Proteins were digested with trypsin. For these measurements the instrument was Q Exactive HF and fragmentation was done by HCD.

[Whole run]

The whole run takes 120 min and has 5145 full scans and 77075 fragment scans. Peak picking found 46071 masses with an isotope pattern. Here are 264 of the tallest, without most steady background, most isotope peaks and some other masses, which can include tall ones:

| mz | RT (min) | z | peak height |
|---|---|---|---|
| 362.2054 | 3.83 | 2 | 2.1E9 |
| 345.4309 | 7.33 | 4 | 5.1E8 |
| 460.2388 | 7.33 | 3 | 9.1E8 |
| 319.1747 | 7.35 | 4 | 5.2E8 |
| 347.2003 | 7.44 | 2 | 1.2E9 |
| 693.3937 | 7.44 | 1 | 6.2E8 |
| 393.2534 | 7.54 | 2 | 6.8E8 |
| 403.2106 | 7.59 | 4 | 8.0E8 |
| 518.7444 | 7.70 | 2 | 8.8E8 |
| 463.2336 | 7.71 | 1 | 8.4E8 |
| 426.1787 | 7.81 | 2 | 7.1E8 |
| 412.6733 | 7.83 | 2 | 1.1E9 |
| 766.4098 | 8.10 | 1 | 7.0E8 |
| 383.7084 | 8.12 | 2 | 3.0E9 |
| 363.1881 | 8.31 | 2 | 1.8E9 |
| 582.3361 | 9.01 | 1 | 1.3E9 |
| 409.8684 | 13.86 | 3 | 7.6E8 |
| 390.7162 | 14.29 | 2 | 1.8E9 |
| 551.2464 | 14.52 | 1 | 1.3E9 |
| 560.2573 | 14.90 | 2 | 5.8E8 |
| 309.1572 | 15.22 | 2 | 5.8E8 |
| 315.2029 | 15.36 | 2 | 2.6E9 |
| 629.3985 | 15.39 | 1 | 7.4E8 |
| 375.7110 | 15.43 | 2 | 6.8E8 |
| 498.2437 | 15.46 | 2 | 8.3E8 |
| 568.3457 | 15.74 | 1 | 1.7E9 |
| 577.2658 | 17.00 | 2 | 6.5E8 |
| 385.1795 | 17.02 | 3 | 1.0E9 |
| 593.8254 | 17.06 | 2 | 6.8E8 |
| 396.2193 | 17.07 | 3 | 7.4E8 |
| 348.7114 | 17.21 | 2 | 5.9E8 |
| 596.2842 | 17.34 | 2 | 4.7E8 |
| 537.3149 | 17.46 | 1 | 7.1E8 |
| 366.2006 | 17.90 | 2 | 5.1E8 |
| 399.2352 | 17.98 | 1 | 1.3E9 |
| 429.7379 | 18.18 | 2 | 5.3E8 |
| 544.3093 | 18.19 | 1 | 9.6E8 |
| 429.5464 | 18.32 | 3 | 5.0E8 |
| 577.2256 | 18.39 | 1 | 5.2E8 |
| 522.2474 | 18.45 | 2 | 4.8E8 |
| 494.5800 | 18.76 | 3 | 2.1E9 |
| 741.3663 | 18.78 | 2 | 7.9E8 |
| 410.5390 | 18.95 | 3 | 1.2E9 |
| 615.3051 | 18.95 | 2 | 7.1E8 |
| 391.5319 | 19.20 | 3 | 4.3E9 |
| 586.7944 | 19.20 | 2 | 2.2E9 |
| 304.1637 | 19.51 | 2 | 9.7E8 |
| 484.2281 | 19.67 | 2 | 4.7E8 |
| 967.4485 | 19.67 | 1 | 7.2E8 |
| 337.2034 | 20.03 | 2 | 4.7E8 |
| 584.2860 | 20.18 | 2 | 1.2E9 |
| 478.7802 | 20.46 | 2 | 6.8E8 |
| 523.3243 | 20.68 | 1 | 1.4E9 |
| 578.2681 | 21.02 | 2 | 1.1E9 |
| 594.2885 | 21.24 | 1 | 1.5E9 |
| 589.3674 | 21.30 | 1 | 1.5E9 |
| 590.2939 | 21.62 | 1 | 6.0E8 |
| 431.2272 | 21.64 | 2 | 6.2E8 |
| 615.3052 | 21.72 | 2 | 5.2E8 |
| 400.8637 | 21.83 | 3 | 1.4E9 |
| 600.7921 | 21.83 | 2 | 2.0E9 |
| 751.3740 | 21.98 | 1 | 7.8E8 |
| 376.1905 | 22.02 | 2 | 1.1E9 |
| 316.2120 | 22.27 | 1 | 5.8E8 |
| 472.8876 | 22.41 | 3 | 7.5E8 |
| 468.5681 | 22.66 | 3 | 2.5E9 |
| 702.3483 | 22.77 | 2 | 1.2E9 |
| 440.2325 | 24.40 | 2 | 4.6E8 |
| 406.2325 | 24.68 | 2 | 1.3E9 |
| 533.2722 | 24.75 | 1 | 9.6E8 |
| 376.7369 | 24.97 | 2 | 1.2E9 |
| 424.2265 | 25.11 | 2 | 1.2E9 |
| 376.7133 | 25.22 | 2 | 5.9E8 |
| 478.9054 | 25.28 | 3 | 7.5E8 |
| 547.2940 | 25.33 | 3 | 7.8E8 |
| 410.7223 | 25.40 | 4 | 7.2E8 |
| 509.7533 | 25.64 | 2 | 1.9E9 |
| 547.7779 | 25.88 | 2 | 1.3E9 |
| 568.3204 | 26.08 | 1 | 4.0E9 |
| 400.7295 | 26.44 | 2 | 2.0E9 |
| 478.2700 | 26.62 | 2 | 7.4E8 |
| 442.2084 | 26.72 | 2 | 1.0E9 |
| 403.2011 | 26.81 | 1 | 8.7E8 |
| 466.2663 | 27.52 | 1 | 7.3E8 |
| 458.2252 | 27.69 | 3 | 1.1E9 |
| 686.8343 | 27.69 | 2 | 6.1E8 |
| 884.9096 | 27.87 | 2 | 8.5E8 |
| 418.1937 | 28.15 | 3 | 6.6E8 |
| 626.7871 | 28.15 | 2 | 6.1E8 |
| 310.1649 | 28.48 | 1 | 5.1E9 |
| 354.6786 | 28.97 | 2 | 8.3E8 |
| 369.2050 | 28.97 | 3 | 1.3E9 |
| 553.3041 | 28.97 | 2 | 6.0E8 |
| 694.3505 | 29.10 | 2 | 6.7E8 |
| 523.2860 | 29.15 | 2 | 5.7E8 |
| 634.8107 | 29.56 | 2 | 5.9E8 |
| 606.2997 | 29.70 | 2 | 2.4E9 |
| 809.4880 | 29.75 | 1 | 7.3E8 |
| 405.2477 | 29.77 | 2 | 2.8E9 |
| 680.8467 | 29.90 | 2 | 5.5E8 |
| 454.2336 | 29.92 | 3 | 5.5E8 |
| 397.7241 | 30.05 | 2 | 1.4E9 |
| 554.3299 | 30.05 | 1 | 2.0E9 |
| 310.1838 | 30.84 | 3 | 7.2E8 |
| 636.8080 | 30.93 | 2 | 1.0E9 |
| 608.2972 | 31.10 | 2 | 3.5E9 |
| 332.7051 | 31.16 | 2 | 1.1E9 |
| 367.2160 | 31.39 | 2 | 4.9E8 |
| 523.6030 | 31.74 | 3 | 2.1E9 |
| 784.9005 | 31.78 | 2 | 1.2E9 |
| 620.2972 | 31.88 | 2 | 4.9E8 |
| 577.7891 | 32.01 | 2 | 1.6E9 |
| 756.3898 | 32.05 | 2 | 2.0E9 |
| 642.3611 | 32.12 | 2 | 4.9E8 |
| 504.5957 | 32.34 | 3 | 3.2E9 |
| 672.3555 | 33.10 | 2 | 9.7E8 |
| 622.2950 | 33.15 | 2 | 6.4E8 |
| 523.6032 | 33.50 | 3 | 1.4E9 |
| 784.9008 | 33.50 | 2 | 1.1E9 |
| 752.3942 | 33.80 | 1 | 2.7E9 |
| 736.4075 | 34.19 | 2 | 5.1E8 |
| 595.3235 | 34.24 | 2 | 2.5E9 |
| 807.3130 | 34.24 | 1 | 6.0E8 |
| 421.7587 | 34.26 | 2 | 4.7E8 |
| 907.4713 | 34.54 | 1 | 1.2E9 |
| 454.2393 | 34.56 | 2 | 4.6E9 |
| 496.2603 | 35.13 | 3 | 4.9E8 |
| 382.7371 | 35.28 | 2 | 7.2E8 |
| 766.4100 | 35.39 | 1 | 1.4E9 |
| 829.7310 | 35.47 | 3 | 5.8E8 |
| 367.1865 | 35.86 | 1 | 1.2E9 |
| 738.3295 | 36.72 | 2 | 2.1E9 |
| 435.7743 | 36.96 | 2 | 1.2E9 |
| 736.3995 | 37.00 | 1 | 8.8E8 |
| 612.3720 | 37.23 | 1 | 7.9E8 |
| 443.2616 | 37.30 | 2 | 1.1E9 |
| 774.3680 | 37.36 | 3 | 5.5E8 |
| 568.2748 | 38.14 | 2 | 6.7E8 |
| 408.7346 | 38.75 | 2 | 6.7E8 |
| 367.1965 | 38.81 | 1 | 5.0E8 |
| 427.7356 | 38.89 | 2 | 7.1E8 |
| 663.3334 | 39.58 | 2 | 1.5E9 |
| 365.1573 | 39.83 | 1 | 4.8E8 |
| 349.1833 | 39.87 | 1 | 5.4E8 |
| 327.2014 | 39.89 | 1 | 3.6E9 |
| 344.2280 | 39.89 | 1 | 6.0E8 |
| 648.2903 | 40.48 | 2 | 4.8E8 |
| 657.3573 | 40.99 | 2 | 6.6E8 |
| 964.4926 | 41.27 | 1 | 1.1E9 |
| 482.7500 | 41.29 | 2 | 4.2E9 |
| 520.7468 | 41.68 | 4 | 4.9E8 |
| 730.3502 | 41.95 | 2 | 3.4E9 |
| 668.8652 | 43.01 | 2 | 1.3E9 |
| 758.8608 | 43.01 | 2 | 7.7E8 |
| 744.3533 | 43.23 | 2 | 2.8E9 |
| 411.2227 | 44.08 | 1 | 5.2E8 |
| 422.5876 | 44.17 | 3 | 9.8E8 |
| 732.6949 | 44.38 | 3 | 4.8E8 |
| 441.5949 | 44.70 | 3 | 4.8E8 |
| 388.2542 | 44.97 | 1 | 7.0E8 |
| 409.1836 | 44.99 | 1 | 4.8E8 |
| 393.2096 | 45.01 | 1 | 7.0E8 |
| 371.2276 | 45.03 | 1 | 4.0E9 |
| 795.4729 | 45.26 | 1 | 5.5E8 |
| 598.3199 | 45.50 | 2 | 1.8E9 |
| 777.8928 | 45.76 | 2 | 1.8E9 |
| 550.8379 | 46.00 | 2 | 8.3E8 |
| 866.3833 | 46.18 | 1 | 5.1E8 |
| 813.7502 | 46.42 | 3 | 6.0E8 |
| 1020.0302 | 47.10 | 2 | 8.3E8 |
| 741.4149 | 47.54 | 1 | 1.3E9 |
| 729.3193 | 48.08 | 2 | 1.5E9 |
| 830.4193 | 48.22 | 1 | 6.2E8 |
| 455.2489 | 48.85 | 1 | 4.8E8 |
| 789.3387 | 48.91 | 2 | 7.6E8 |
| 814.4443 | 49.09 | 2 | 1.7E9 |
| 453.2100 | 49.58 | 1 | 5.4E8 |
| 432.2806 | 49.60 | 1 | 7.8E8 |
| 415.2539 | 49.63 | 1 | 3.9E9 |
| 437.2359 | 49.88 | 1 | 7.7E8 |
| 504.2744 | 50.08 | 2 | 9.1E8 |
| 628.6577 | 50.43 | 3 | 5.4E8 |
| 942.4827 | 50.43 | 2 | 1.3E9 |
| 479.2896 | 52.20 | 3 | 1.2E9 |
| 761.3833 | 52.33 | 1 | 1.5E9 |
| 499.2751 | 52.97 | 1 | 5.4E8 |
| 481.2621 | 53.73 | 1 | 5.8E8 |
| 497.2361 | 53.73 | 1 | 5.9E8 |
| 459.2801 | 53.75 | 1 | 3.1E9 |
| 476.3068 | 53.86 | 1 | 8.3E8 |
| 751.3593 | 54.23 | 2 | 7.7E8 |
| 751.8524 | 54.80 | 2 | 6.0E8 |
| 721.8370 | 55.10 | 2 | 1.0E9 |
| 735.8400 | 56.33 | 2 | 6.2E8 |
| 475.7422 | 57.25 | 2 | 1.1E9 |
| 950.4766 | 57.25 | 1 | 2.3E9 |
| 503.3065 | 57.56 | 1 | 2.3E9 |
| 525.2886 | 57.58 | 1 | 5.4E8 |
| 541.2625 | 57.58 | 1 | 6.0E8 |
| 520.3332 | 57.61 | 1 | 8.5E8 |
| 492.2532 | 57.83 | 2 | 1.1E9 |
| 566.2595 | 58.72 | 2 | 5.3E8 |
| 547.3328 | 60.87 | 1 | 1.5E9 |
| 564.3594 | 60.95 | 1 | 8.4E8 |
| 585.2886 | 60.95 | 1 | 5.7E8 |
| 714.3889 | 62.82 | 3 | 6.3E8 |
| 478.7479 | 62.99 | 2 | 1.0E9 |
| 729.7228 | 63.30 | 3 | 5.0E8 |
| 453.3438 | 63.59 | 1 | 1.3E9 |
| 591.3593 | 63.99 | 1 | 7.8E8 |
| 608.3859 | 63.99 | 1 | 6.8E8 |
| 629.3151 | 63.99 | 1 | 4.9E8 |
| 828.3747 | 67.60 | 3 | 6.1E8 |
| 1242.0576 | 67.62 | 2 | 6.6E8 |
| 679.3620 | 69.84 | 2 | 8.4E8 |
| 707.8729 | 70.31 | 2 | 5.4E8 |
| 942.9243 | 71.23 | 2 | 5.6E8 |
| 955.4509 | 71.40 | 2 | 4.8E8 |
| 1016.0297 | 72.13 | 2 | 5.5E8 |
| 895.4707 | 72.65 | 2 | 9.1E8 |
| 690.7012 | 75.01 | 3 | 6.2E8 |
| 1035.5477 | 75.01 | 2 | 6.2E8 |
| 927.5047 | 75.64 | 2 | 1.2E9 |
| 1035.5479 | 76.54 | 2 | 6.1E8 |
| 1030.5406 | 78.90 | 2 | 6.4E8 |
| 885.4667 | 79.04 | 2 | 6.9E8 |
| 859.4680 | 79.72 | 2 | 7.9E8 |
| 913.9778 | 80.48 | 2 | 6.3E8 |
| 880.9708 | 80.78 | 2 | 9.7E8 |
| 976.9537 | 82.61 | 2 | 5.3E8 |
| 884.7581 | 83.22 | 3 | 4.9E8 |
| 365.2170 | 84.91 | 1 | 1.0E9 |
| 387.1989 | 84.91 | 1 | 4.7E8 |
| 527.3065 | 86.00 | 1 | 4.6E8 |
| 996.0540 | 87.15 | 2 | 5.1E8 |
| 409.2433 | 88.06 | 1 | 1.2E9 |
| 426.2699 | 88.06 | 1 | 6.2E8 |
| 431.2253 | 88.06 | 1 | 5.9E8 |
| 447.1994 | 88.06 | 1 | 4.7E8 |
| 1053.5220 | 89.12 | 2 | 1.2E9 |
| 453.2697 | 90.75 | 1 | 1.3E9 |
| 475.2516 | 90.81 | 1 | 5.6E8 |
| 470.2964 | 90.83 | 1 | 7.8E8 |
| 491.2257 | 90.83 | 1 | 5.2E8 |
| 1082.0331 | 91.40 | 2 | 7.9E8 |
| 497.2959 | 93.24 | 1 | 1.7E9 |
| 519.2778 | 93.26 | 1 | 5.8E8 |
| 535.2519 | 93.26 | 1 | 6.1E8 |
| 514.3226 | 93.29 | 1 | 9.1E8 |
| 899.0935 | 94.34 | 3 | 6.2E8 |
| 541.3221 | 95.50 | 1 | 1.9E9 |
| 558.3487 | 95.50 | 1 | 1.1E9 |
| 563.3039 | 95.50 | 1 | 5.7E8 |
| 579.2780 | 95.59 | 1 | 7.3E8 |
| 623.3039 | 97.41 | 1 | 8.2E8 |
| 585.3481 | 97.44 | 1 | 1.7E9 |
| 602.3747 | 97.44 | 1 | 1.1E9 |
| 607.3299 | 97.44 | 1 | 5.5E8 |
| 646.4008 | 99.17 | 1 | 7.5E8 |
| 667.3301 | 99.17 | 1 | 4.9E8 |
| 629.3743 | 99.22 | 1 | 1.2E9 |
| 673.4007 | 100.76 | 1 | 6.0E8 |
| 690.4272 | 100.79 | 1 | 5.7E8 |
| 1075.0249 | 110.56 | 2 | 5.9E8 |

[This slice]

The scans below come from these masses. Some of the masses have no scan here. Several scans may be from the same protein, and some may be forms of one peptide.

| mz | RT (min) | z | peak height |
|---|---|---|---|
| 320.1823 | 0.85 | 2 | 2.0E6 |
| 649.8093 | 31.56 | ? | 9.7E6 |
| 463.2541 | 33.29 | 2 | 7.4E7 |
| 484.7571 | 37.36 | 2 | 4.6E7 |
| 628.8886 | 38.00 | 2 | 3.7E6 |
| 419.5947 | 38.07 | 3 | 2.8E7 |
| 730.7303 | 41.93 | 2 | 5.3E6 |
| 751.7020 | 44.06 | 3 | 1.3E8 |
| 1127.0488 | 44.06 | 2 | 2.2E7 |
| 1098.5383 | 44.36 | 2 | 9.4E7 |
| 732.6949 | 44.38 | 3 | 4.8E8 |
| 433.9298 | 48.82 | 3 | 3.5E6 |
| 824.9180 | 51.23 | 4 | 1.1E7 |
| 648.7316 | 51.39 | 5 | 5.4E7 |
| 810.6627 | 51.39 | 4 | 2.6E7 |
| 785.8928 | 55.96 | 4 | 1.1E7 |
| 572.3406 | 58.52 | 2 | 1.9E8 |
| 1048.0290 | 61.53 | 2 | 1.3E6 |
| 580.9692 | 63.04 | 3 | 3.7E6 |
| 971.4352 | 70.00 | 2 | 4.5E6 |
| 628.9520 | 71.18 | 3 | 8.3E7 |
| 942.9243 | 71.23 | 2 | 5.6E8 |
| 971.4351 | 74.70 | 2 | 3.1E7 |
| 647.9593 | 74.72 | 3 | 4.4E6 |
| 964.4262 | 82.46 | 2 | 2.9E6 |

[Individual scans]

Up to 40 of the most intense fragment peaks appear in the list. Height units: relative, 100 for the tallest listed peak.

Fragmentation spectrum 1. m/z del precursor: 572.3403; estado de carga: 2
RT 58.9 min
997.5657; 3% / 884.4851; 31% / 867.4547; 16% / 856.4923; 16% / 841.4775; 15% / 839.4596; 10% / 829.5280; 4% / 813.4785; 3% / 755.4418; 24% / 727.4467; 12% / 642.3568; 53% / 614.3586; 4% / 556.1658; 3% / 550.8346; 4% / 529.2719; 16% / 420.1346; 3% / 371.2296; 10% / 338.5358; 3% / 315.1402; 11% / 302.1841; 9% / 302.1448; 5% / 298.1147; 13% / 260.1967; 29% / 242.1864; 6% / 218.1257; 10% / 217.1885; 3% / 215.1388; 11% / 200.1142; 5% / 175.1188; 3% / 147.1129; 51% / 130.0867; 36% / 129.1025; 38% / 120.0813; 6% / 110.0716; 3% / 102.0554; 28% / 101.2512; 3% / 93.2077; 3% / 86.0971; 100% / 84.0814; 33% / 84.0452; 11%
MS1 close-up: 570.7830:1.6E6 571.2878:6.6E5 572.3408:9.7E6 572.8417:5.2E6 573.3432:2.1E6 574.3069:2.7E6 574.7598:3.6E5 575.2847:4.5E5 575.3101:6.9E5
What each peak is:
147.1129 y1 +K
260.1967 y2 +L
200.1142 b1 +(carb)-R
315.1402 b2 +D
529.2719 b4 +TL
642.3568 b5 +L
755.4418 b6 +L
884.4851 b7 +E
997.5657 b8 +L
129.1025 y1-H2O
130.0867 y1-NH3
242.1864 y2-H2O
371.2296 y3-H2O
298.1147 b2-NH3
867.4547 b7-NH3
614.3586 a5
727.4467 a6
856.4923 a7
215.1388 internal TL
84.0452 E-H2O immonium
84.0814 K-NH3 immonium
86.0971 L/I immonium
102.0554 E immonium
Candidates, best first:
- (carb)-RDTLLLELK [fairly high, 85%]

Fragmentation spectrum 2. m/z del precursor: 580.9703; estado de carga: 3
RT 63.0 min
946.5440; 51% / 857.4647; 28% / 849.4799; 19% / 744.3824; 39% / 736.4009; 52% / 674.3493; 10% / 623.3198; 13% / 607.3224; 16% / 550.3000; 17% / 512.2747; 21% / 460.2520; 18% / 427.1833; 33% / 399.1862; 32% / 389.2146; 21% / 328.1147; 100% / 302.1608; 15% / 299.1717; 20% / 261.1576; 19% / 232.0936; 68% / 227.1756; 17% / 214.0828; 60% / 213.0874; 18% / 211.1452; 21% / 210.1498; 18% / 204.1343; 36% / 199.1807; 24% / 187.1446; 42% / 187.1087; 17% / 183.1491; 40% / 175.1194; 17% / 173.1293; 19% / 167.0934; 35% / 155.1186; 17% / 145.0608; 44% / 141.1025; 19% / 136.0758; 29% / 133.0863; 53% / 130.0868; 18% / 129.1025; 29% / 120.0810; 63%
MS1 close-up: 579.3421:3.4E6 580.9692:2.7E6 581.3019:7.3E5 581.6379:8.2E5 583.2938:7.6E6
What each peak is: -
Candidates, best first: unassigned

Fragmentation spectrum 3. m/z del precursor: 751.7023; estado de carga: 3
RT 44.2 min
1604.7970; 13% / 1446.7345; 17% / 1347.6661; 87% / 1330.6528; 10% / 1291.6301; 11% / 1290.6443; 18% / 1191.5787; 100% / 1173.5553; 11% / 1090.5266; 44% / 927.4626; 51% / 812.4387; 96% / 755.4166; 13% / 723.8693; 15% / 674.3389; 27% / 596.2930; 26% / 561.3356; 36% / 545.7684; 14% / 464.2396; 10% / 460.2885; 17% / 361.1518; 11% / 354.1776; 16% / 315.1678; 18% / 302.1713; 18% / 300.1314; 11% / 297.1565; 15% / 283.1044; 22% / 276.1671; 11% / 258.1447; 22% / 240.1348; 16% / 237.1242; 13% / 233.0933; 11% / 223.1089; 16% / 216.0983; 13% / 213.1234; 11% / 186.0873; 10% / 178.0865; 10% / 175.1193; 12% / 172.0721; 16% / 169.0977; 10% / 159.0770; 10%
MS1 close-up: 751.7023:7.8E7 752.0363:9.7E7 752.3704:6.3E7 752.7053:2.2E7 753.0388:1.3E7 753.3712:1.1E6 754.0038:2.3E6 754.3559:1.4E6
What each peak is:
175.1193 y1 +R
276.1671 y2 +T
460.2885 y4 +AL
561.3356 y5 +T
755.4166 y6 +H(cam)
812.4387 y7 +G
927.4626 y8 +D
464.2396 y8^2
1090.5266 y9 +Y
545.7684 y9^2
1191.5787 y10 +T
596.2930 y10^2
1290.6443 y11 +V
1347.6661 y12 +G
674.3389 y12^2
1446.7345 y13 +V
723.8693 y13^2
1604.7970 y15 +SA
1173.5553 y10-H2O
233.0933 b2-H2O
361.1518 b3-H2O
223.1089 a2
159.0770 internal SA
172.0721 internal GN
186.0873 internal QG
216.0983 internal SQ
240.1348 internal VSA-H2O
258.1447 internal VSA
300.1314 internal QGN
315.1678 internal SAVG
Candidates, best first:
- YSQGNVSAVGVTYDGH(cam)TALTR [fairly high, 90%]

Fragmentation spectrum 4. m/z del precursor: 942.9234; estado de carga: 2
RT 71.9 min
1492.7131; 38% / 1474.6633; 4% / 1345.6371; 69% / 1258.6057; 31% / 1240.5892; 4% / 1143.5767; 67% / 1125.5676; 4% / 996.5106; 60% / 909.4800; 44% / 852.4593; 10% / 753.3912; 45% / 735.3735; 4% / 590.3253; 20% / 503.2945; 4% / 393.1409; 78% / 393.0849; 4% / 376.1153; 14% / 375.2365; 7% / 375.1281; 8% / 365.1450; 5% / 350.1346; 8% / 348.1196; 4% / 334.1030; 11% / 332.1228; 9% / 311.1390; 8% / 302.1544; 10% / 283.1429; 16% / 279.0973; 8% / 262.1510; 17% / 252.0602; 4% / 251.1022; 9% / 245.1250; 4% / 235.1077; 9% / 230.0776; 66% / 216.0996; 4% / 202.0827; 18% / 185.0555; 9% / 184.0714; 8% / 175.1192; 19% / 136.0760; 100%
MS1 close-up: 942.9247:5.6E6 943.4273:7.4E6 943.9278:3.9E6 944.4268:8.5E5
What each peak is:
175.1192 y1 +R
262.1510 y2 +S
375.2365 y3 +I
503.2945 y4 +Q
590.3253 y5 +S
753.3912 y6 +Y
852.4593 y7 +V
909.4800 y8 +G
996.5106 y9 +S
1143.5767 y10 +F
1258.6057 y11 +D
1345.6371 y12 +S
1492.7131 y13 +F
230.0776 b2 +ND
393.1409 b3 +Y
245.1250 y2-NH3
735.3735 y6-H2O
1125.5676 y10-H2O
1240.5892 y11-H2O
375.1281 b3-H2O
376.1153 b3-NH3
202.0827 a2
365.1450 a3
216.0996 internal SQ
235.1077 internal FS
251.1022 internal YS
279.0973 internal DY
283.1429 internal YF-CO
311.1390 internal YF
332.1228 internal FSD-H2O
350.1346 internal FSD
136.0760 Y immonium
Candidates, best first:
- NDYFSDFSGVYSQISR [high, 99%]

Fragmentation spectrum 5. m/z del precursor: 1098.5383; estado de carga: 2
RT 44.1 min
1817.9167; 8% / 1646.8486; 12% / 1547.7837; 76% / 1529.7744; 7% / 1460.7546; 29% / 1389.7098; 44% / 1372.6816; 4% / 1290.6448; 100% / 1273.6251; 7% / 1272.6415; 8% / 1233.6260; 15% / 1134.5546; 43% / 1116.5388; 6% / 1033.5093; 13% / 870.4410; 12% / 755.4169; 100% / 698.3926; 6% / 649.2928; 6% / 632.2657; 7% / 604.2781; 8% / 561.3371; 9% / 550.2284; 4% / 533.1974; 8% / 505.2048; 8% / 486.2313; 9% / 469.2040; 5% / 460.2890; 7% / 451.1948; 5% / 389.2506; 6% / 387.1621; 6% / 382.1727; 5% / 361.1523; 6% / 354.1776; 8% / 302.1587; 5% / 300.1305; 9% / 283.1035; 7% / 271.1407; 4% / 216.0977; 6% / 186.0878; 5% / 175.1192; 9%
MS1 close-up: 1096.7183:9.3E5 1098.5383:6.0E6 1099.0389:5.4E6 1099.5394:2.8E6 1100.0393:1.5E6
Compared with scan 3, the neutral mass is about 57.02 Da lighter. Recurring here: scan 3's y1, y4 and y5. Moved by the same mass: scan 3's y6 to 698.3926, y7 to 755.4169, y8 to 870.4410, y9 to 1033.5093, y10 to 1134.5546.
What each peak is:
175.1192 y1 +R
389.2506 y3 +LT
460.2890 y4 +A
561.3371 y5 +T
698.3926 y6 +H
755.4169 y7 +G
870.4410 y8 +D
1033.5093 y9 +Y
1134.5546 y10 +T
1233.6260 y11 +V
1290.6448 y12 +G
1389.7098 y13 +V
1460.7546 y14 +A
1547.7837 y15 +S
1646.8486 y16 +V
1817.9167 y18 +GN
550.2284 b5
649.2928 b6 +V
1116.5388 y10-H2O
1272.6415 y12-H2O
1273.6251 y12-NH3
1372.6816 y13-NH3
1529.7744 y15-H2O
361.1523 b3-H2O
533.1974 b5-NH3
632.2657 b6-NH3
186.0878 internal QG
216.0977 internal SQ
271.1407 internal GNV
300.1305 internal QGN
387.1621 internal SQGN
Candidates, best first:
- YSQGNVSAVGVTYDGHTALTR [high, 99%]

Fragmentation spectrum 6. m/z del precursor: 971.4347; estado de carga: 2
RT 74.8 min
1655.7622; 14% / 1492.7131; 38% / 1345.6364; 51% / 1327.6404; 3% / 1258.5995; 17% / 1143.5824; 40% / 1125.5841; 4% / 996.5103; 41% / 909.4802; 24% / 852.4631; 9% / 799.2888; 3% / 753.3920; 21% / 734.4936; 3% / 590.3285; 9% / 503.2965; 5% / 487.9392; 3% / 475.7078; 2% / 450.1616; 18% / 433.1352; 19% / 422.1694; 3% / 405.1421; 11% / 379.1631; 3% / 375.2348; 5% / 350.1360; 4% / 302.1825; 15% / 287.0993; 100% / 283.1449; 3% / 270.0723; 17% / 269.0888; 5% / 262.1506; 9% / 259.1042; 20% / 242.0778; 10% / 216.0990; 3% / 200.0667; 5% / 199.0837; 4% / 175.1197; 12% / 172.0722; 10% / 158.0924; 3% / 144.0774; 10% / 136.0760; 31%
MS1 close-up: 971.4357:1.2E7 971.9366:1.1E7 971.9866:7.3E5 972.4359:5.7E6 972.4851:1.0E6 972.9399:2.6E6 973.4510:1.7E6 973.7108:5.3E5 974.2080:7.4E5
Compared with scan 4, this peptide measures about 57.02 Da heavier. The peaks in common include scan 4's y6, y7, y8, y9, y10, y11, y12 and y13. Moved by the same mass: that scan's b2 to 287.0993, b3 to 450.1616.
What each peak is:
175.1197 y1 +R
262.1506 y2 +S
375.2348 y3 +I
503.2965 y4 +Q
590.3285 y5 +S
753.3920 y6 +Y
852.4631 y7 +V
909.4802 y8 +G
996.5103 y9 +S
1143.5824 y10 +F
1258.5995 y11 +D
1345.6364 y12 +S
1492.7131 y13 +F
1655.7622 y14 +Y
172.0722 b1 +(cam)-N
287.0993 b2 +D
450.1616 b3 +Y
799.2888 b6 +FSD
158.0924 y1-NH3
1125.5841 y10-H2O
1327.6404 y12-H2O
269.0888 b2-H2O
270.0723 b2-NH3
433.1352 b3-NH3
144.0774 a1
259.1042 a2
422.1694 a3
216.0990 internal SQ
350.1360 internal FSD
379.1631 internal YSQ
136.0760 Y immonium
Candidates, best first:
- (cam)-NDYFSDFSGVYSQISR [medium, 80%]
- ND(cam)YFSDFSGVYSQISR [very low, 5%]
Same sequence; the site is what is uncertain.

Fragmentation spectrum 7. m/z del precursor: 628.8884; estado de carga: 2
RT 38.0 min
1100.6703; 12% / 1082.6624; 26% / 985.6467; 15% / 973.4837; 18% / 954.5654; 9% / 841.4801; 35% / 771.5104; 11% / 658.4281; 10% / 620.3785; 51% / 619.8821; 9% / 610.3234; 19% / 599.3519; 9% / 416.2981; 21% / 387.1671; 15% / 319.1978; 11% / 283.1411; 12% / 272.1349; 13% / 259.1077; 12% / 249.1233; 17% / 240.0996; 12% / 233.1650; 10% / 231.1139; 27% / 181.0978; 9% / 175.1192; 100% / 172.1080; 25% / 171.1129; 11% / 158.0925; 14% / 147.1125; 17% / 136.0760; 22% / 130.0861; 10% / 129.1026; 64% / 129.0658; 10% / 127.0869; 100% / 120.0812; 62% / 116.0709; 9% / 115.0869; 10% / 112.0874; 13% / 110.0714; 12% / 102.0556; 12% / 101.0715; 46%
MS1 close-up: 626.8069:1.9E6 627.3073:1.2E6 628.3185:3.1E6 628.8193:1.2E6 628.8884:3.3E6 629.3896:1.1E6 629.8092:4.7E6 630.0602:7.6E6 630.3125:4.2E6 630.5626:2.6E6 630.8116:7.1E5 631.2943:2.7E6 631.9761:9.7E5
What each peak is:
175.1192 y1 +R
416.2981 y3 +LK
658.4281 y5 +LE
771.5104 y6 +L
985.6467 y8 +TL
1100.6703 y9 +D
272.1349 b2 +RD
599.3519 b5 +TLL
841.4801 b7 +LE
954.5654 b8 +L
1082.6624 b9 +K
158.0925 y1-NH3
619.8821 precursor-H2O^2
620.3785 precursor-NH3^2
102.0556 E immonium
112.0874 R-NH3 immonium
Candidates, best first:
- RDTLLLELKR [high, 99%]

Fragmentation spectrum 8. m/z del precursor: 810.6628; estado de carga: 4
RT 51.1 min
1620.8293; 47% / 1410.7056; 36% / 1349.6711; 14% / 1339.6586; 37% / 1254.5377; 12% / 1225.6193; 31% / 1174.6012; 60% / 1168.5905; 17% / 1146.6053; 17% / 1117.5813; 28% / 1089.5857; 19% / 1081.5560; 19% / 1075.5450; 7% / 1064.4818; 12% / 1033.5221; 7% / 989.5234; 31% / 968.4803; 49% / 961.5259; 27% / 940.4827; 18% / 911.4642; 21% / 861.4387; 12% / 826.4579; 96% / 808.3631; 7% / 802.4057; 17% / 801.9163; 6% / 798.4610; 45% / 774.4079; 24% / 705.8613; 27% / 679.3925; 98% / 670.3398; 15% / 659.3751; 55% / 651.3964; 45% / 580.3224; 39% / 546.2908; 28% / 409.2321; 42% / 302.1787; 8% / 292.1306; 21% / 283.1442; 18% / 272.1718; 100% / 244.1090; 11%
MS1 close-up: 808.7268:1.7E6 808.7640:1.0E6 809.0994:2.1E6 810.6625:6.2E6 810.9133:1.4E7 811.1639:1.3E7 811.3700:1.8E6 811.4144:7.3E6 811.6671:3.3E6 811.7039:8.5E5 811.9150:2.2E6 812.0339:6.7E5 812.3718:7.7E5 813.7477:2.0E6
What each peak is:
272.1718 y2 +PR
409.2321 y3 +H
546.2908 y4 +H
659.3751 y5 +I
774.4079 y6 +D
911.4642 y7 +H
968.4803 y8 +G
1081.5560 y9 +L
1168.5905 y10 +S
1225.6193 y11 +G
1339.6586 y12 +N
670.3398 y12^2
1410.7056 y13 +A
705.8613 y13^2
1620.8293 y15 +PI
861.4387 y16^2 +T
940.4827 y18^2 +SA
1033.5221 y19^2 +W
580.3224 b6
679.3925 b7 +V
826.4579 b8 +F
989.5234 b9 +Y
1117.5813 b10 +Q
1174.6012 b11 +G
801.9163 y15-H2O^2
802.4057 y15-NH3^2
651.3964 a7
798.4610 a8
961.5259 a9
1089.5857 a10
1146.6053 a11
244.1090 internal GW
292.1306 internal YQ
Candidates, best first:
- RTPPAGVFYQGWSATPIANGSLGHDIHHPR [high, 99%]

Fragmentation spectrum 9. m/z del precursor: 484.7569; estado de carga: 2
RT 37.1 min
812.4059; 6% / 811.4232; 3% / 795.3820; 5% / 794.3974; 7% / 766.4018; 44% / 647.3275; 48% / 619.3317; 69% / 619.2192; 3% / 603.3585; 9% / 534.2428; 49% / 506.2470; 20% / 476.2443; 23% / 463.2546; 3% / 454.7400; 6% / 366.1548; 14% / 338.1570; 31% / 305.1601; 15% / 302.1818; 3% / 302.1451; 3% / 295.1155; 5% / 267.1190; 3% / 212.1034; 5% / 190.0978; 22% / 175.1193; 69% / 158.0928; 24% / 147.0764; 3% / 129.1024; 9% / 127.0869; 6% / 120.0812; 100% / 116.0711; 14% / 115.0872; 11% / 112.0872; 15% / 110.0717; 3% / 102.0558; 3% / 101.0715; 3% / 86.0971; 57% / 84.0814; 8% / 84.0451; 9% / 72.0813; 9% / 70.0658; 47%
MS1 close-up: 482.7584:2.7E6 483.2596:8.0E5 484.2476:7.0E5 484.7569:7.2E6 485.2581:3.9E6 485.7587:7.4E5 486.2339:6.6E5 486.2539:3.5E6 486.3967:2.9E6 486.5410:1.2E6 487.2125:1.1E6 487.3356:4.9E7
What each peak is:
175.1193 y1 +R
603.3585 y5
302.1818 y5^2
295.1155 b3 +(carb)-HGG
366.1548 b4 +A
647.3275 b7 +PLA
794.3974 b8 +F
158.0928 y1-NH3
305.1601 y2-NH3
267.1190 a3
338.1570 a4
619.3317 a7
766.4018 a8
476.2443 precursor-NH3^2
70.0658 P immonium
86.0971 L/I immonium
110.0717 H immonium
112.0872 R-NH3 immonium
120.0812 F immonium
Candidates, best first:
- (carb)-HGGAPLAFR [medium, 75%]

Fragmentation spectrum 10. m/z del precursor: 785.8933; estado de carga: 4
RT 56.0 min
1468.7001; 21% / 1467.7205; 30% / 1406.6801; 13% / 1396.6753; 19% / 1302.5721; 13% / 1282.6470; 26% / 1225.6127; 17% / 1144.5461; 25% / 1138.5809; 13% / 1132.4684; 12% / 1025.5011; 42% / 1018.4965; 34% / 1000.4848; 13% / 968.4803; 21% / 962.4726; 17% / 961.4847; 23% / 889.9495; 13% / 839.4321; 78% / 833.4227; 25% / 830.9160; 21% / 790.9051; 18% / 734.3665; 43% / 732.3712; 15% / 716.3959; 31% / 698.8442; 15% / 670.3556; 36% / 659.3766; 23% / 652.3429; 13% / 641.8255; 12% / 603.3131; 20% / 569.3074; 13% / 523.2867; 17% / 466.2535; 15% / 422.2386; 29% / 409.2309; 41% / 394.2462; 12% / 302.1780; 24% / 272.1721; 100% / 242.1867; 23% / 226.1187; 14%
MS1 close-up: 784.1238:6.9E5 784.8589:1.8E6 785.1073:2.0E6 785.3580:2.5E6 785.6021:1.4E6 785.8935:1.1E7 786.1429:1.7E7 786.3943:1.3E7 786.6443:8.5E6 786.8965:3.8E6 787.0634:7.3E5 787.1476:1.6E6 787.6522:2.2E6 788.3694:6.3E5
What each peak is:
272.1721 y2 +PR
409.2309 y3 +H
603.3131 y4 +H(cam)
716.3959 y5 +I
968.4803 y7 +HD
1025.5011 y8 +G
1138.5809 y9 +L
1225.6127 y10 +S
1282.6470 y11 +G
641.8255 y11^2
1396.6753 y12 +N
698.8442 y12^2
1467.7205 y13 +A
734.3665 y13^2
790.9051 y14^2 +I
839.4321 y15^2 +P
889.9495 y16^2 +T
523.2867 b6
670.3556 b7 +F
833.4227 b8 +Y
961.4847 b9 +Q
1018.4965 b10 +G
830.9160 y15-NH3^2
652.3429 b7-H2O
1000.4848 b10-H2O
226.1187 internal PAG
422.2386 internal PPAGV
569.3074 internal PPAGVF
Candidates, best first:
- TPPAGVFYQGWSATPIANGSLGHDIH(cam)HPR [very low, 35%]
- TPPAGVFYQGWSATPIANGSLGHDIHH(cam)PR [very low, 35%]
Same sequence; the site is what is uncertain.

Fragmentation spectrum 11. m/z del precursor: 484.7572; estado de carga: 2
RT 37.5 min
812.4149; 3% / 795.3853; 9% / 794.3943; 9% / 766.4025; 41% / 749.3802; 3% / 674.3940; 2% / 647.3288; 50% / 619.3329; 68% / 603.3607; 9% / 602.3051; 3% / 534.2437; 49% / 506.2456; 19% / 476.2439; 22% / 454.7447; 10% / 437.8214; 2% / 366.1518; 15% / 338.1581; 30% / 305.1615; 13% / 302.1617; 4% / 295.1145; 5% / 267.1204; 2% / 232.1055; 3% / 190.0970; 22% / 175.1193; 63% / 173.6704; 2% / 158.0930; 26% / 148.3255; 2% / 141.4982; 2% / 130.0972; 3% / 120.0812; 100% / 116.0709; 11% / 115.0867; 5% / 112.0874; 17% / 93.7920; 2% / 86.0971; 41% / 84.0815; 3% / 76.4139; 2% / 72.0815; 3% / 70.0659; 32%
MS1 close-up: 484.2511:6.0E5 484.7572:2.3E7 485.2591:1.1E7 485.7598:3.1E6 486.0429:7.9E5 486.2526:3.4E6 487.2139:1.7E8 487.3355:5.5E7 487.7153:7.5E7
What each peak is:
175.1193 y1 +R
603.3607 y5
674.3940 y6 +A
295.1145 b3 +(carb)-HGG
366.1518 b4 +A
232.1055 b5^2 +P
647.3288 b7 +LA
794.3943 b8 +F
158.0930 y1-NH3
305.1615 y2-NH3
267.1204 a3
338.1581 a4
619.3329 a7
766.4025 a8
476.2439 precursor-NH3^2
70.0659 P immonium
86.0971 L/I immonium
112.0874 R-NH3 immonium
120.0812 F immonium
Candidates, best first:
- (carb)-HGGAPLAFR [fairly high, 85%]

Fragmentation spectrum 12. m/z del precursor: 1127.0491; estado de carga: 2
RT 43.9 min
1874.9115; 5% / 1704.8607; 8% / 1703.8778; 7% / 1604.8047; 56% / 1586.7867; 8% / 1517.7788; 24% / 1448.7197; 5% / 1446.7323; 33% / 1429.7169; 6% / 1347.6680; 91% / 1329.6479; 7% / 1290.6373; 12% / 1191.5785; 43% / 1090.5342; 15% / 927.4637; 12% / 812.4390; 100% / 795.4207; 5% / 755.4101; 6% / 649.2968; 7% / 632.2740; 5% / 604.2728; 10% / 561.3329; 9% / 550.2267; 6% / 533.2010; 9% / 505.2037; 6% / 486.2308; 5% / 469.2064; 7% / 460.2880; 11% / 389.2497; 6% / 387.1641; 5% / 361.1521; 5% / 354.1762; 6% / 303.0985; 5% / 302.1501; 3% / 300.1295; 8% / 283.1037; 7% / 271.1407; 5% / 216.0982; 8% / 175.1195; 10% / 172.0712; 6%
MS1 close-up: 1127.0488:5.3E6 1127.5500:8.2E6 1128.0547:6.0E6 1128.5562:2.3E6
The same neutral mass as scan 3, in a different charge state and at about the same time. The peaks in common include scan 3's y7, y8, y9, y10, y11, y12, y13 and y15.
What each peak is:
175.1195 y1 +R
389.2497 y3 +LT
460.2880 y4 +A
561.3329 y5 +T
755.4101 y6 +H(cam)
812.4390 y7 +G
927.4637 y8 +D
1090.5342 y9 +Y
1191.5785 y10 +T
1290.6373 y11 +V
1347.6680 y12 +G
1446.7323 y13 +V
1517.7788 y14 +A
1604.8047 y15 +S
1703.8778 y16 +V
1874.9115 y18 +GN
550.2267 b5
649.2968 b6 +V
795.4207 y7-NH3
1329.6479 y12-H2O
1429.7169 y13-NH3
1586.7867 y15-H2O
361.1521 b3-H2O
533.2010 b5-NH3
632.2740 b6-NH3
172.0712 internal GN
216.0982 internal SQ
271.1407 internal GNV
300.1295 internal QGN
387.1641 internal SQGN
Candidates, best first:
- YSQGNVSAVGVTYDGH(cam)TALTR [fairly high, 90%]

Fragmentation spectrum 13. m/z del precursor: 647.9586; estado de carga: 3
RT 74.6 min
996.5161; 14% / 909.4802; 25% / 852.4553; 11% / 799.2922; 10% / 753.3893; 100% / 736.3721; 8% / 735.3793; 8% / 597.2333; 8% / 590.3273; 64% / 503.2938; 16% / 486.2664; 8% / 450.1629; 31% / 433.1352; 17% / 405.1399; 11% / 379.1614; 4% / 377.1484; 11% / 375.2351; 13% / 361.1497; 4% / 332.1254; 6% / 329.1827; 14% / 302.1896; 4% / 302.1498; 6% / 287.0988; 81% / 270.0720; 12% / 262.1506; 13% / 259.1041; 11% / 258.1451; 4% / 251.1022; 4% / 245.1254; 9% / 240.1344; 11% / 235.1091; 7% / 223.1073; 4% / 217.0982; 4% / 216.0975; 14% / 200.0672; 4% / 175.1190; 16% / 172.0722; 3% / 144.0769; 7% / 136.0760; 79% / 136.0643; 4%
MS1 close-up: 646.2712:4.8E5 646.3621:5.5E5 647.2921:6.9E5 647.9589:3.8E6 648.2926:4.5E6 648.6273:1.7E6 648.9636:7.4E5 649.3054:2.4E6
Against scan 4, this peptide measures about 57.02 Da heavier. Recurring here: scan 4's y2, y3, y4, y5, y6, y7, y8 and y9. Moved by the same mass: scan 4's b2 to 287.0988, b3 to 450.1629.
What each peak is:
175.1190 y1 +R
262.1506 y2 +S
375.2351 y3 +I
503.2938 y4 +Q
590.3273 y5 +S
753.3893 y6 +Y
852.4553 y7 +V
909.4802 y8 +G
996.5161 y9 +S
172.0722 b1 +(cam)-N
287.0988 b2 +D
450.1629 b3 +Y
597.2333 b4 +F
799.2922 b6 +SD
245.1254 y2-NH3
486.2664 y4-NH3
735.3793 y6-H2O
270.0720 b2-NH3
433.1352 b3-NH3
144.0769 a1
259.1041 a2
216.0975 internal SQ
217.0982 internal FS-H2O
223.1073 internal YS-CO
235.1091 internal FS
251.1022 internal YS
329.1827 internal SQI
361.1497 internal YSQ-H2O
379.1614 internal YSQ
136.0760 Y immonium
Candidates, best first:
- (cam)-NDYFSDFSGVYSQISR [fairly high, 85%]

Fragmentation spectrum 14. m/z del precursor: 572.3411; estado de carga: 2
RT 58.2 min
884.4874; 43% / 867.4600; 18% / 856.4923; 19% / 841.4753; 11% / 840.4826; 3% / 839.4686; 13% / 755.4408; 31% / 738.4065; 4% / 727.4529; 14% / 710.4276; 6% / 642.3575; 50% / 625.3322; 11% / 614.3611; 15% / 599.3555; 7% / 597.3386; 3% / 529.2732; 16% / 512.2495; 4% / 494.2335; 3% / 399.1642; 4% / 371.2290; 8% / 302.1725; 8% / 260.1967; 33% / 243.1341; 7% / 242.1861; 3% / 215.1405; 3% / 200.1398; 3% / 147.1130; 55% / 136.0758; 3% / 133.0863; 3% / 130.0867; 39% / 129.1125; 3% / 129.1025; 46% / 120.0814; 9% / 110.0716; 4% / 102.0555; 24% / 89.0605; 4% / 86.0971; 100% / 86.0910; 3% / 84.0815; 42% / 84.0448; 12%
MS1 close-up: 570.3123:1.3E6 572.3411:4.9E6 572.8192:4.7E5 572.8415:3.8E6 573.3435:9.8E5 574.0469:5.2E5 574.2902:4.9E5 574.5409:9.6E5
Same precursor as scan 1. Shared peaks include scan 1's b4, b5, b6, b7, y1 and y2.
What each peak is:
147.1130 y1 +K
260.1967 y2 +L
529.2732 b4
642.3575 b5 +L
755.4408 b6 +L
884.4874 b7 +E
129.1025 y1-H2O
130.0867 y1-NH3
242.1861 y2-H2O
371.2290 y3-H2O
399.1642 b3-NH3
512.2495 b4-NH3
625.3322 b5-NH3
867.4600 b7-NH3
614.3611 a5
856.4923 a7
215.1405 internal TL
243.1341 internal LE
84.0448 E-H2O immonium
84.0815 K-NH3 immonium
86.0971 L/I immonium
102.0555 E immonium
129.1125 R immonium
Candidates, best first:
- (carb)-RDTLLLELK [medium, 70%]

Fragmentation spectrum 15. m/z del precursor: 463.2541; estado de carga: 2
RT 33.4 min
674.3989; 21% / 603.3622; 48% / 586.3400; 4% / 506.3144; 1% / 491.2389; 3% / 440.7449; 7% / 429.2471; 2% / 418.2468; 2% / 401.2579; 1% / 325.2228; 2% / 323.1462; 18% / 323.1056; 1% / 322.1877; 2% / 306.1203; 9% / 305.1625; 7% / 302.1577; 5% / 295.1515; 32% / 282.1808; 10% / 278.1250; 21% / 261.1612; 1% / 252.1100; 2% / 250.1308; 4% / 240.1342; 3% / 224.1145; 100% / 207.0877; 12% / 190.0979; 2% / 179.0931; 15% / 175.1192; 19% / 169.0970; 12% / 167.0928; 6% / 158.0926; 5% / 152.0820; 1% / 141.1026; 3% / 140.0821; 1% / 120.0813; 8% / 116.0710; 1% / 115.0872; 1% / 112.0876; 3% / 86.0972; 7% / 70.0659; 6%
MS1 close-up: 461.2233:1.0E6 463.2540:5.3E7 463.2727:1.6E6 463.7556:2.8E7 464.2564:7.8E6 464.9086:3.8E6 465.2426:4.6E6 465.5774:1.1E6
Against scan 11, this peptide measures about 43.01 Da lighter. Shared peaks include scan 11's y1, y5 and y6. Moved by the same mass: scan 11's b3 to 252.1100, b4 to 323.1462.
What each peak is:
175.1192 y1 +R
322.1877 y2 +F
506.3144 y4 +LA
603.3622 y5 +P
674.3989 y6 +A
252.1100 b3 +HGG
323.1462 b4 +A
158.0926 y1-NH3
305.1625 y2-NH3
586.3400 y5-NH3
167.0928 a2
224.1145 a3
295.1515 a4
141.1026 internal AP-CO
169.0970 internal AP
282.1808 internal APL
429.2471 internal PLAF
70.0659 P immonium
86.0972 L/I immonium
112.0876 R-NH3 immonium
120.0813 F immonium
Candidates, best first:
- HGGAPLAFR [medium, 75%]

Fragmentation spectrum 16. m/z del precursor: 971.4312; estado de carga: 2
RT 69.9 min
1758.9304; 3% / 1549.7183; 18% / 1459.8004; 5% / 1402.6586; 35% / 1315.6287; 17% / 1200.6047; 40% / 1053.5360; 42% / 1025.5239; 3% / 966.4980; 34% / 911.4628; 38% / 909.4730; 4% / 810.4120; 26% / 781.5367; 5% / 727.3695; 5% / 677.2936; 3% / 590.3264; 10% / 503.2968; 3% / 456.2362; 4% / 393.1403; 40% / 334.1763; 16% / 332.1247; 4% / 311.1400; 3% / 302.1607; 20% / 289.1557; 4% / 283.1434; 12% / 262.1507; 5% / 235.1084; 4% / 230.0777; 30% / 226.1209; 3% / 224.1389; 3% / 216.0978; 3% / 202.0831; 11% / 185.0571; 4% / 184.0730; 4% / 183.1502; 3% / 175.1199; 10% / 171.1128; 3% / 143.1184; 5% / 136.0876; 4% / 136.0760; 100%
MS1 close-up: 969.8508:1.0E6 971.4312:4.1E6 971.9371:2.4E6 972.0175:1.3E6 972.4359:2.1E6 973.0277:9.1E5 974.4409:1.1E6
What each peak is: -
Candidates, best first: not identified

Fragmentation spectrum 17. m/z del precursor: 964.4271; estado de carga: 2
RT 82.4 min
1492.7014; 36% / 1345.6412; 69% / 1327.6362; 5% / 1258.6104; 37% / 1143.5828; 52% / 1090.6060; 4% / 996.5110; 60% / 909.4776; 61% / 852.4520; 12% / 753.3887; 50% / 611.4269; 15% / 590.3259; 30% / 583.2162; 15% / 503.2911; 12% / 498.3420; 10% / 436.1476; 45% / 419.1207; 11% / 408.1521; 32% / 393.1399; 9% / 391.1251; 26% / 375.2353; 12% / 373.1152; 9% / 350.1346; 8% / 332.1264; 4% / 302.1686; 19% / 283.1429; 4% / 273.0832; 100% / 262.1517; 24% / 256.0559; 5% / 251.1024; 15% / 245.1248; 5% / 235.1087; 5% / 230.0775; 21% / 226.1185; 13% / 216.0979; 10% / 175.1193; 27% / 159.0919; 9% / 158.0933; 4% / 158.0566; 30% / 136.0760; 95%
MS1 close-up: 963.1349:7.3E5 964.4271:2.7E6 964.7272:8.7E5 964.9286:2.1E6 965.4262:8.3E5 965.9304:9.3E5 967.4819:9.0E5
Compared with scan 4, this peptide measures about 43.01 Da heavier. The peaks in common include that scan's y6, y7, y8, y9, y10, y11, y12 and y13. Shifted by that mass: that scan's b2 to 273.0832, b3 to 436.1476.
What each peak is:
175.1193 y1 +R
262.1517 y2 +S
375.2353 y3 +I
503.2911 y4 +Q
590.3259 y5 +S
753.3887 y6 +Y
852.4520 y7 +V
909.4776 y8 +G
996.5110 y9 +S
1143.5828 y10 +F
1258.6104 y11 +D
1345.6412 y12 +S
1492.7014 y13 +F
158.0566 b1 +(carb)-N
273.0832 b2 +D
436.1476 b3 +Y
583.2162 b4 +F
158.0933 y1-NH3
245.1248 y2-NH3
1327.6362 y12-H2O
256.0559 b2-NH3
419.1207 b3-NH3
408.1521 a3
216.0979 internal SQ
235.1087 internal FS
251.1024 internal YS
332.1264 internal FSD-H2O
350.1346 internal FSD
136.0760 Y immonium
Candidates, best first:
- (carb)-NDYFSDFSGVYSQISR [fairly high, 90%]

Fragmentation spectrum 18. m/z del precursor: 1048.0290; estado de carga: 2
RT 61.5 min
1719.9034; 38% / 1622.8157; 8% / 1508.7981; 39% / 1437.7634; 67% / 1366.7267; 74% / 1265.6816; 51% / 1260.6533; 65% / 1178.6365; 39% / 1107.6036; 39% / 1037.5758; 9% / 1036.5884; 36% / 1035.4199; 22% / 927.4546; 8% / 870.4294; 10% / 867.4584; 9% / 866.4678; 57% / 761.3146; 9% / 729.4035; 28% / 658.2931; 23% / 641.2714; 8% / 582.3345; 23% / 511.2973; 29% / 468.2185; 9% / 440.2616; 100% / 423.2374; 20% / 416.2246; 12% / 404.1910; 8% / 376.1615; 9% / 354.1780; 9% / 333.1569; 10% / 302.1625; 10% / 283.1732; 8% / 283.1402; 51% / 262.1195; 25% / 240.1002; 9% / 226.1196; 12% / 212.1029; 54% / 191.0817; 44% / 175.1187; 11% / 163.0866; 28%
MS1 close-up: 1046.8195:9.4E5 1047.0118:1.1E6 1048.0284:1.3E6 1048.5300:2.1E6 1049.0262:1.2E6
What each peak is:
175.1187 y1 +R
440.2616 y4 +PPA
511.2973 y5 +A
582.3345 y6 +A
729.4035 y7 +F
866.4678 y8 +H
1107.6036 y11 +AGI
1178.6365 y12 +A
1265.6816 y13 +S
1366.7267 y14 +T
1437.7634 y15 +A
1508.7981 y16 +A
1622.8157 y17 +N
1719.9034 y18 +P
191.0817 b1 +(carb)-F
262.1195 b2 +A
376.1615 b3 +N
658.2931 b6 +PNA
423.2374 y4-NH3
641.2714 b6-NH3
163.0866 a1
212.1029 internal NP
283.1402 internal ANP
354.1780 internal PNAA
Candidates, best first:
- (carb)-FANPNAATSAAGIHFAAPPAR [fairly high, 85%]

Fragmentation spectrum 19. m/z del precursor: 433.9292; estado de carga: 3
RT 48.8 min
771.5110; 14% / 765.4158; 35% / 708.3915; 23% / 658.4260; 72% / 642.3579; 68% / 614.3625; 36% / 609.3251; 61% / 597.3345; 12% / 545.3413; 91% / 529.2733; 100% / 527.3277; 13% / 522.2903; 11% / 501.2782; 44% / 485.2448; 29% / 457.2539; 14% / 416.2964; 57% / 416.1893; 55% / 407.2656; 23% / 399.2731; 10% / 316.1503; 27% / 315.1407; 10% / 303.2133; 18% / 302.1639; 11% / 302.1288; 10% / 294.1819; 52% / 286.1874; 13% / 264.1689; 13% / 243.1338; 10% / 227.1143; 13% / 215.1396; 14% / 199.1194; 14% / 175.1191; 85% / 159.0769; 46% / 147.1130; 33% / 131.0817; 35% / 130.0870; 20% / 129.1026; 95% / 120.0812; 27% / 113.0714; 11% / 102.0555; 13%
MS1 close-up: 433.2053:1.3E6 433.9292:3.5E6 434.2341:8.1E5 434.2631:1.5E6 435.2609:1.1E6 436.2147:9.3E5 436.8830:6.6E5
Compared with scan 7, the neutral mass is about 43.00 Da heavier. Shared peaks include that scan's y1, y3, y5 and y6. Moved by the same mass: scan 7's b2 to 315.1407, b5 to 642.3579.
What each peak is:
175.1191 y1 +R
303.2133 y2 +K
416.2964 y3 +L
545.3413 y4 +E
658.4260 y5 +L
771.5110 y6 +L
315.1407 b2 +(carb)-RD
416.1893 b3 +T
529.2733 b4 +L
642.3579 b5 +L
286.1874 y2-NH3
399.2731 y3-NH3
527.3277 y4-H2O
264.1689 y4-H2O^2
501.2782 a4
614.3625 a5
215.1396 internal TL
243.1338 internal LE
102.0555 E immonium
Candidates, best first:
- (carb)-RDTLLLELKR [fairly high, 85%]

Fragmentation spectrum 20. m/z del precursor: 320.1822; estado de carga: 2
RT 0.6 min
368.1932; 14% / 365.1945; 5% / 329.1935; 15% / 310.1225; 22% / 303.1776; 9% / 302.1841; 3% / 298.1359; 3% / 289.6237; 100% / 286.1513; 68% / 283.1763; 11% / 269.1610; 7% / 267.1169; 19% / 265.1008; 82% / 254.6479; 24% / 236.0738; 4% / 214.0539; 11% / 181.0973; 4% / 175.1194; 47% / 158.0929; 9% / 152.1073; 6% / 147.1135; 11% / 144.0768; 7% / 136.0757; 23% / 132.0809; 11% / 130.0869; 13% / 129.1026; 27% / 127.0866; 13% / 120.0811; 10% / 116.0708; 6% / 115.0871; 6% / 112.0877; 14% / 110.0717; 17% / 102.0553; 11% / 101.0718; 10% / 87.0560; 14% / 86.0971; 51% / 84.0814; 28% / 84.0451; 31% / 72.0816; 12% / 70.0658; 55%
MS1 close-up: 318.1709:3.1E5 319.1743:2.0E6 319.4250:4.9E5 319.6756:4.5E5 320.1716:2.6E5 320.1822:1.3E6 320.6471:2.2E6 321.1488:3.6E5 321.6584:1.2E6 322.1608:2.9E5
What each peak is:
175.1194 y1 +R
329.1935 y3 +GP
368.1932 b5
158.0929 y1-NH3
127.0866 a2
70.0658 P immonium
72.0816 V immonium
112.0877 R-NH3 immonium
Candidates, best first:
- GPGVGPR [very low, 30%]

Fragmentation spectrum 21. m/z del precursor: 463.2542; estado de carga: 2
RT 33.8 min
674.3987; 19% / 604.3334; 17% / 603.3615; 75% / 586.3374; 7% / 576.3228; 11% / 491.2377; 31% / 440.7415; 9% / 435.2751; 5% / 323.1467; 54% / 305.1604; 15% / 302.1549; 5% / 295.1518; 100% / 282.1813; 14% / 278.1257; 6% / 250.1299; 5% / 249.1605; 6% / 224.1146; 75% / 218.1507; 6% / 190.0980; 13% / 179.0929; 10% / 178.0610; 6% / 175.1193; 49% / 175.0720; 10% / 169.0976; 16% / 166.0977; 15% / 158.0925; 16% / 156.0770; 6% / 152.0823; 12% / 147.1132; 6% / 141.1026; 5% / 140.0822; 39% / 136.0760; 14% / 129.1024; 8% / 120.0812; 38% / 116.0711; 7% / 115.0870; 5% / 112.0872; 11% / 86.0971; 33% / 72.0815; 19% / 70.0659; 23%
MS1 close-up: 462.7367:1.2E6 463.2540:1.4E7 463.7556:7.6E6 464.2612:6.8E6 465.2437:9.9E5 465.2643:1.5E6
What each peak is:
175.1193 y1 +R
603.3615 y5
674.3987 y6 +A
323.1467 b4
158.0925 y1-NH3
305.1604 y2-NH3
586.3374 y5-NH3
224.1146 a3
295.1518 a4
141.1026 internal AP-CO
169.0976 internal AP
282.1813 internal APL
70.0659 P immonium
86.0971 L/I immonium
112.0872 R-NH3 immonium
120.0812 F immonium
Candidates, best first:
- HGGAPLAFR [low, 50%]

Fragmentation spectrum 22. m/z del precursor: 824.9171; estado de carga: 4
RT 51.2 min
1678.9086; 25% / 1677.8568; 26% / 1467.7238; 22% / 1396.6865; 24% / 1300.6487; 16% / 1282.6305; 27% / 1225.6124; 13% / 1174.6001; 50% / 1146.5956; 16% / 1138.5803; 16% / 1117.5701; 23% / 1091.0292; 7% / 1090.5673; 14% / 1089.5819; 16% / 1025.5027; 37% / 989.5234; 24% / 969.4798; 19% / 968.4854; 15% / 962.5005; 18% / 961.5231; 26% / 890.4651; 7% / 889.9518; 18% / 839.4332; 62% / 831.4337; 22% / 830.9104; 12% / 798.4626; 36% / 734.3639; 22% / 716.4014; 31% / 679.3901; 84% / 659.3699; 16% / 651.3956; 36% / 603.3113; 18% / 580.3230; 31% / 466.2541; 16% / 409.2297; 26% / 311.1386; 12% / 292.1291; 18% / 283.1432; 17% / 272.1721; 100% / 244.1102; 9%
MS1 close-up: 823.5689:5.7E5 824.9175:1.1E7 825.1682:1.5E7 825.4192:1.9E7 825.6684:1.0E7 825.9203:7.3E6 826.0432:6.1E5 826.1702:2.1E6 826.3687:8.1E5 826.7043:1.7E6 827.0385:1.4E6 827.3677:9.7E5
What each peak is:
272.1721 y2 +PR
409.2297 y3 +H
603.3113 y4 +H(cam)
716.4014 y5 +I
831.4337 y6 +D
968.4854 y7 +H
1025.5027 y8 +G
1138.5803 y9 +L
1225.6124 y10 +S
1282.6305 y11 +G
1396.6865 y12 +N
1467.7238 y13 +A
734.3639 y13^2
1677.8568 y15 +PI
839.4332 y15^2
889.9518 y16^2 +T
580.3230 b6
679.3901 b7 +V
989.5234 b9 +FY
1117.5701 b10 +Q
1174.6001 b11 +G
830.9104 y15-NH3^2
1300.6487 y23-H2O^2
651.3956 a7
961.5231 a9
1089.5819 a10
244.1102 internal GW
283.1432 internal FY-CO
292.1291 internal YQ
311.1386 internal FY
Candidates, best first:
- RTPPAGVFYQGWSATPIANGSLGHDIH(cam)HPR [low, 40%]
- RTPPAGVFYQGWSATPIANGSLGHDIHH(cam)PR [very low, 35%]
Same sequence; the site is what is uncertain.

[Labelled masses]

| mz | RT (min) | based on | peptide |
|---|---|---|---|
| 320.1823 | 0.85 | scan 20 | GPGVGPR (only a guess) |
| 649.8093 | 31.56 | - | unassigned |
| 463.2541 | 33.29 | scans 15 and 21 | HGGAPLAFR (uncertain) |
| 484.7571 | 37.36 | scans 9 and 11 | (carb)-HGGAPLAFR |
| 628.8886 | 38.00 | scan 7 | RDTLLLELKR |
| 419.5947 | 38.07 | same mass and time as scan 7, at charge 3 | RDTLLLELKR |
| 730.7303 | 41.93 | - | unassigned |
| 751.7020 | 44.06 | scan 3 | YSQGNVSAVGVTYDGH(cam)TALTR |
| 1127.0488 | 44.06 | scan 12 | YSQGNVSAVGVTYDGH(cam)TALTR |
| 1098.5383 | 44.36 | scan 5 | YSQGNVSAVGVTYDGHTALTR |
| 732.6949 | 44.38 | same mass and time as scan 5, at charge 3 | YSQGNVSAVGVTYDGHTALTR |
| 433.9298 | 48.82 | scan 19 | (carb)-RDTLLLELKR |
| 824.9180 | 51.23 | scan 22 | RTPPAGVFYQGWSATPIANGSLGHDIH(cam)HPR (only a guess) |
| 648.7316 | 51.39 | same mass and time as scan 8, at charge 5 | RTPPAGVFYQGWSATPIANGSLGHDIHHPR |
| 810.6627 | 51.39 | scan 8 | RTPPAGVFYQGWSATPIANGSLGHDIHHPR |
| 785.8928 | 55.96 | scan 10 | TPPAGVFYQGWSATPIANGSLGHDIH(cam)HPR (only a guess) |
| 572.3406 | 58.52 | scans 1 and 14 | (carb)-RDTLLLELK |
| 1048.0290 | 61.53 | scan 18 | (carb)-FANPNAATSAAGIHFAAPPAR |
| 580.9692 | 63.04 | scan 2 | unassigned |
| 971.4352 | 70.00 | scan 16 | unassigned |
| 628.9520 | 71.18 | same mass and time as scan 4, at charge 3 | NDYFSDFSGVYSQISR |
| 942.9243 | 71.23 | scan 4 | NDYFSDFSGVYSQISR |
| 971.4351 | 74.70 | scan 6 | (cam)-NDYFSDFSGVYSQISR (site uncertain) |
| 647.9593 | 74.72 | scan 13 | (cam)-NDYFSDFSGVYSQISR |
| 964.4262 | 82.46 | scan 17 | (carb)-NDYFSDFSGVYSQISR |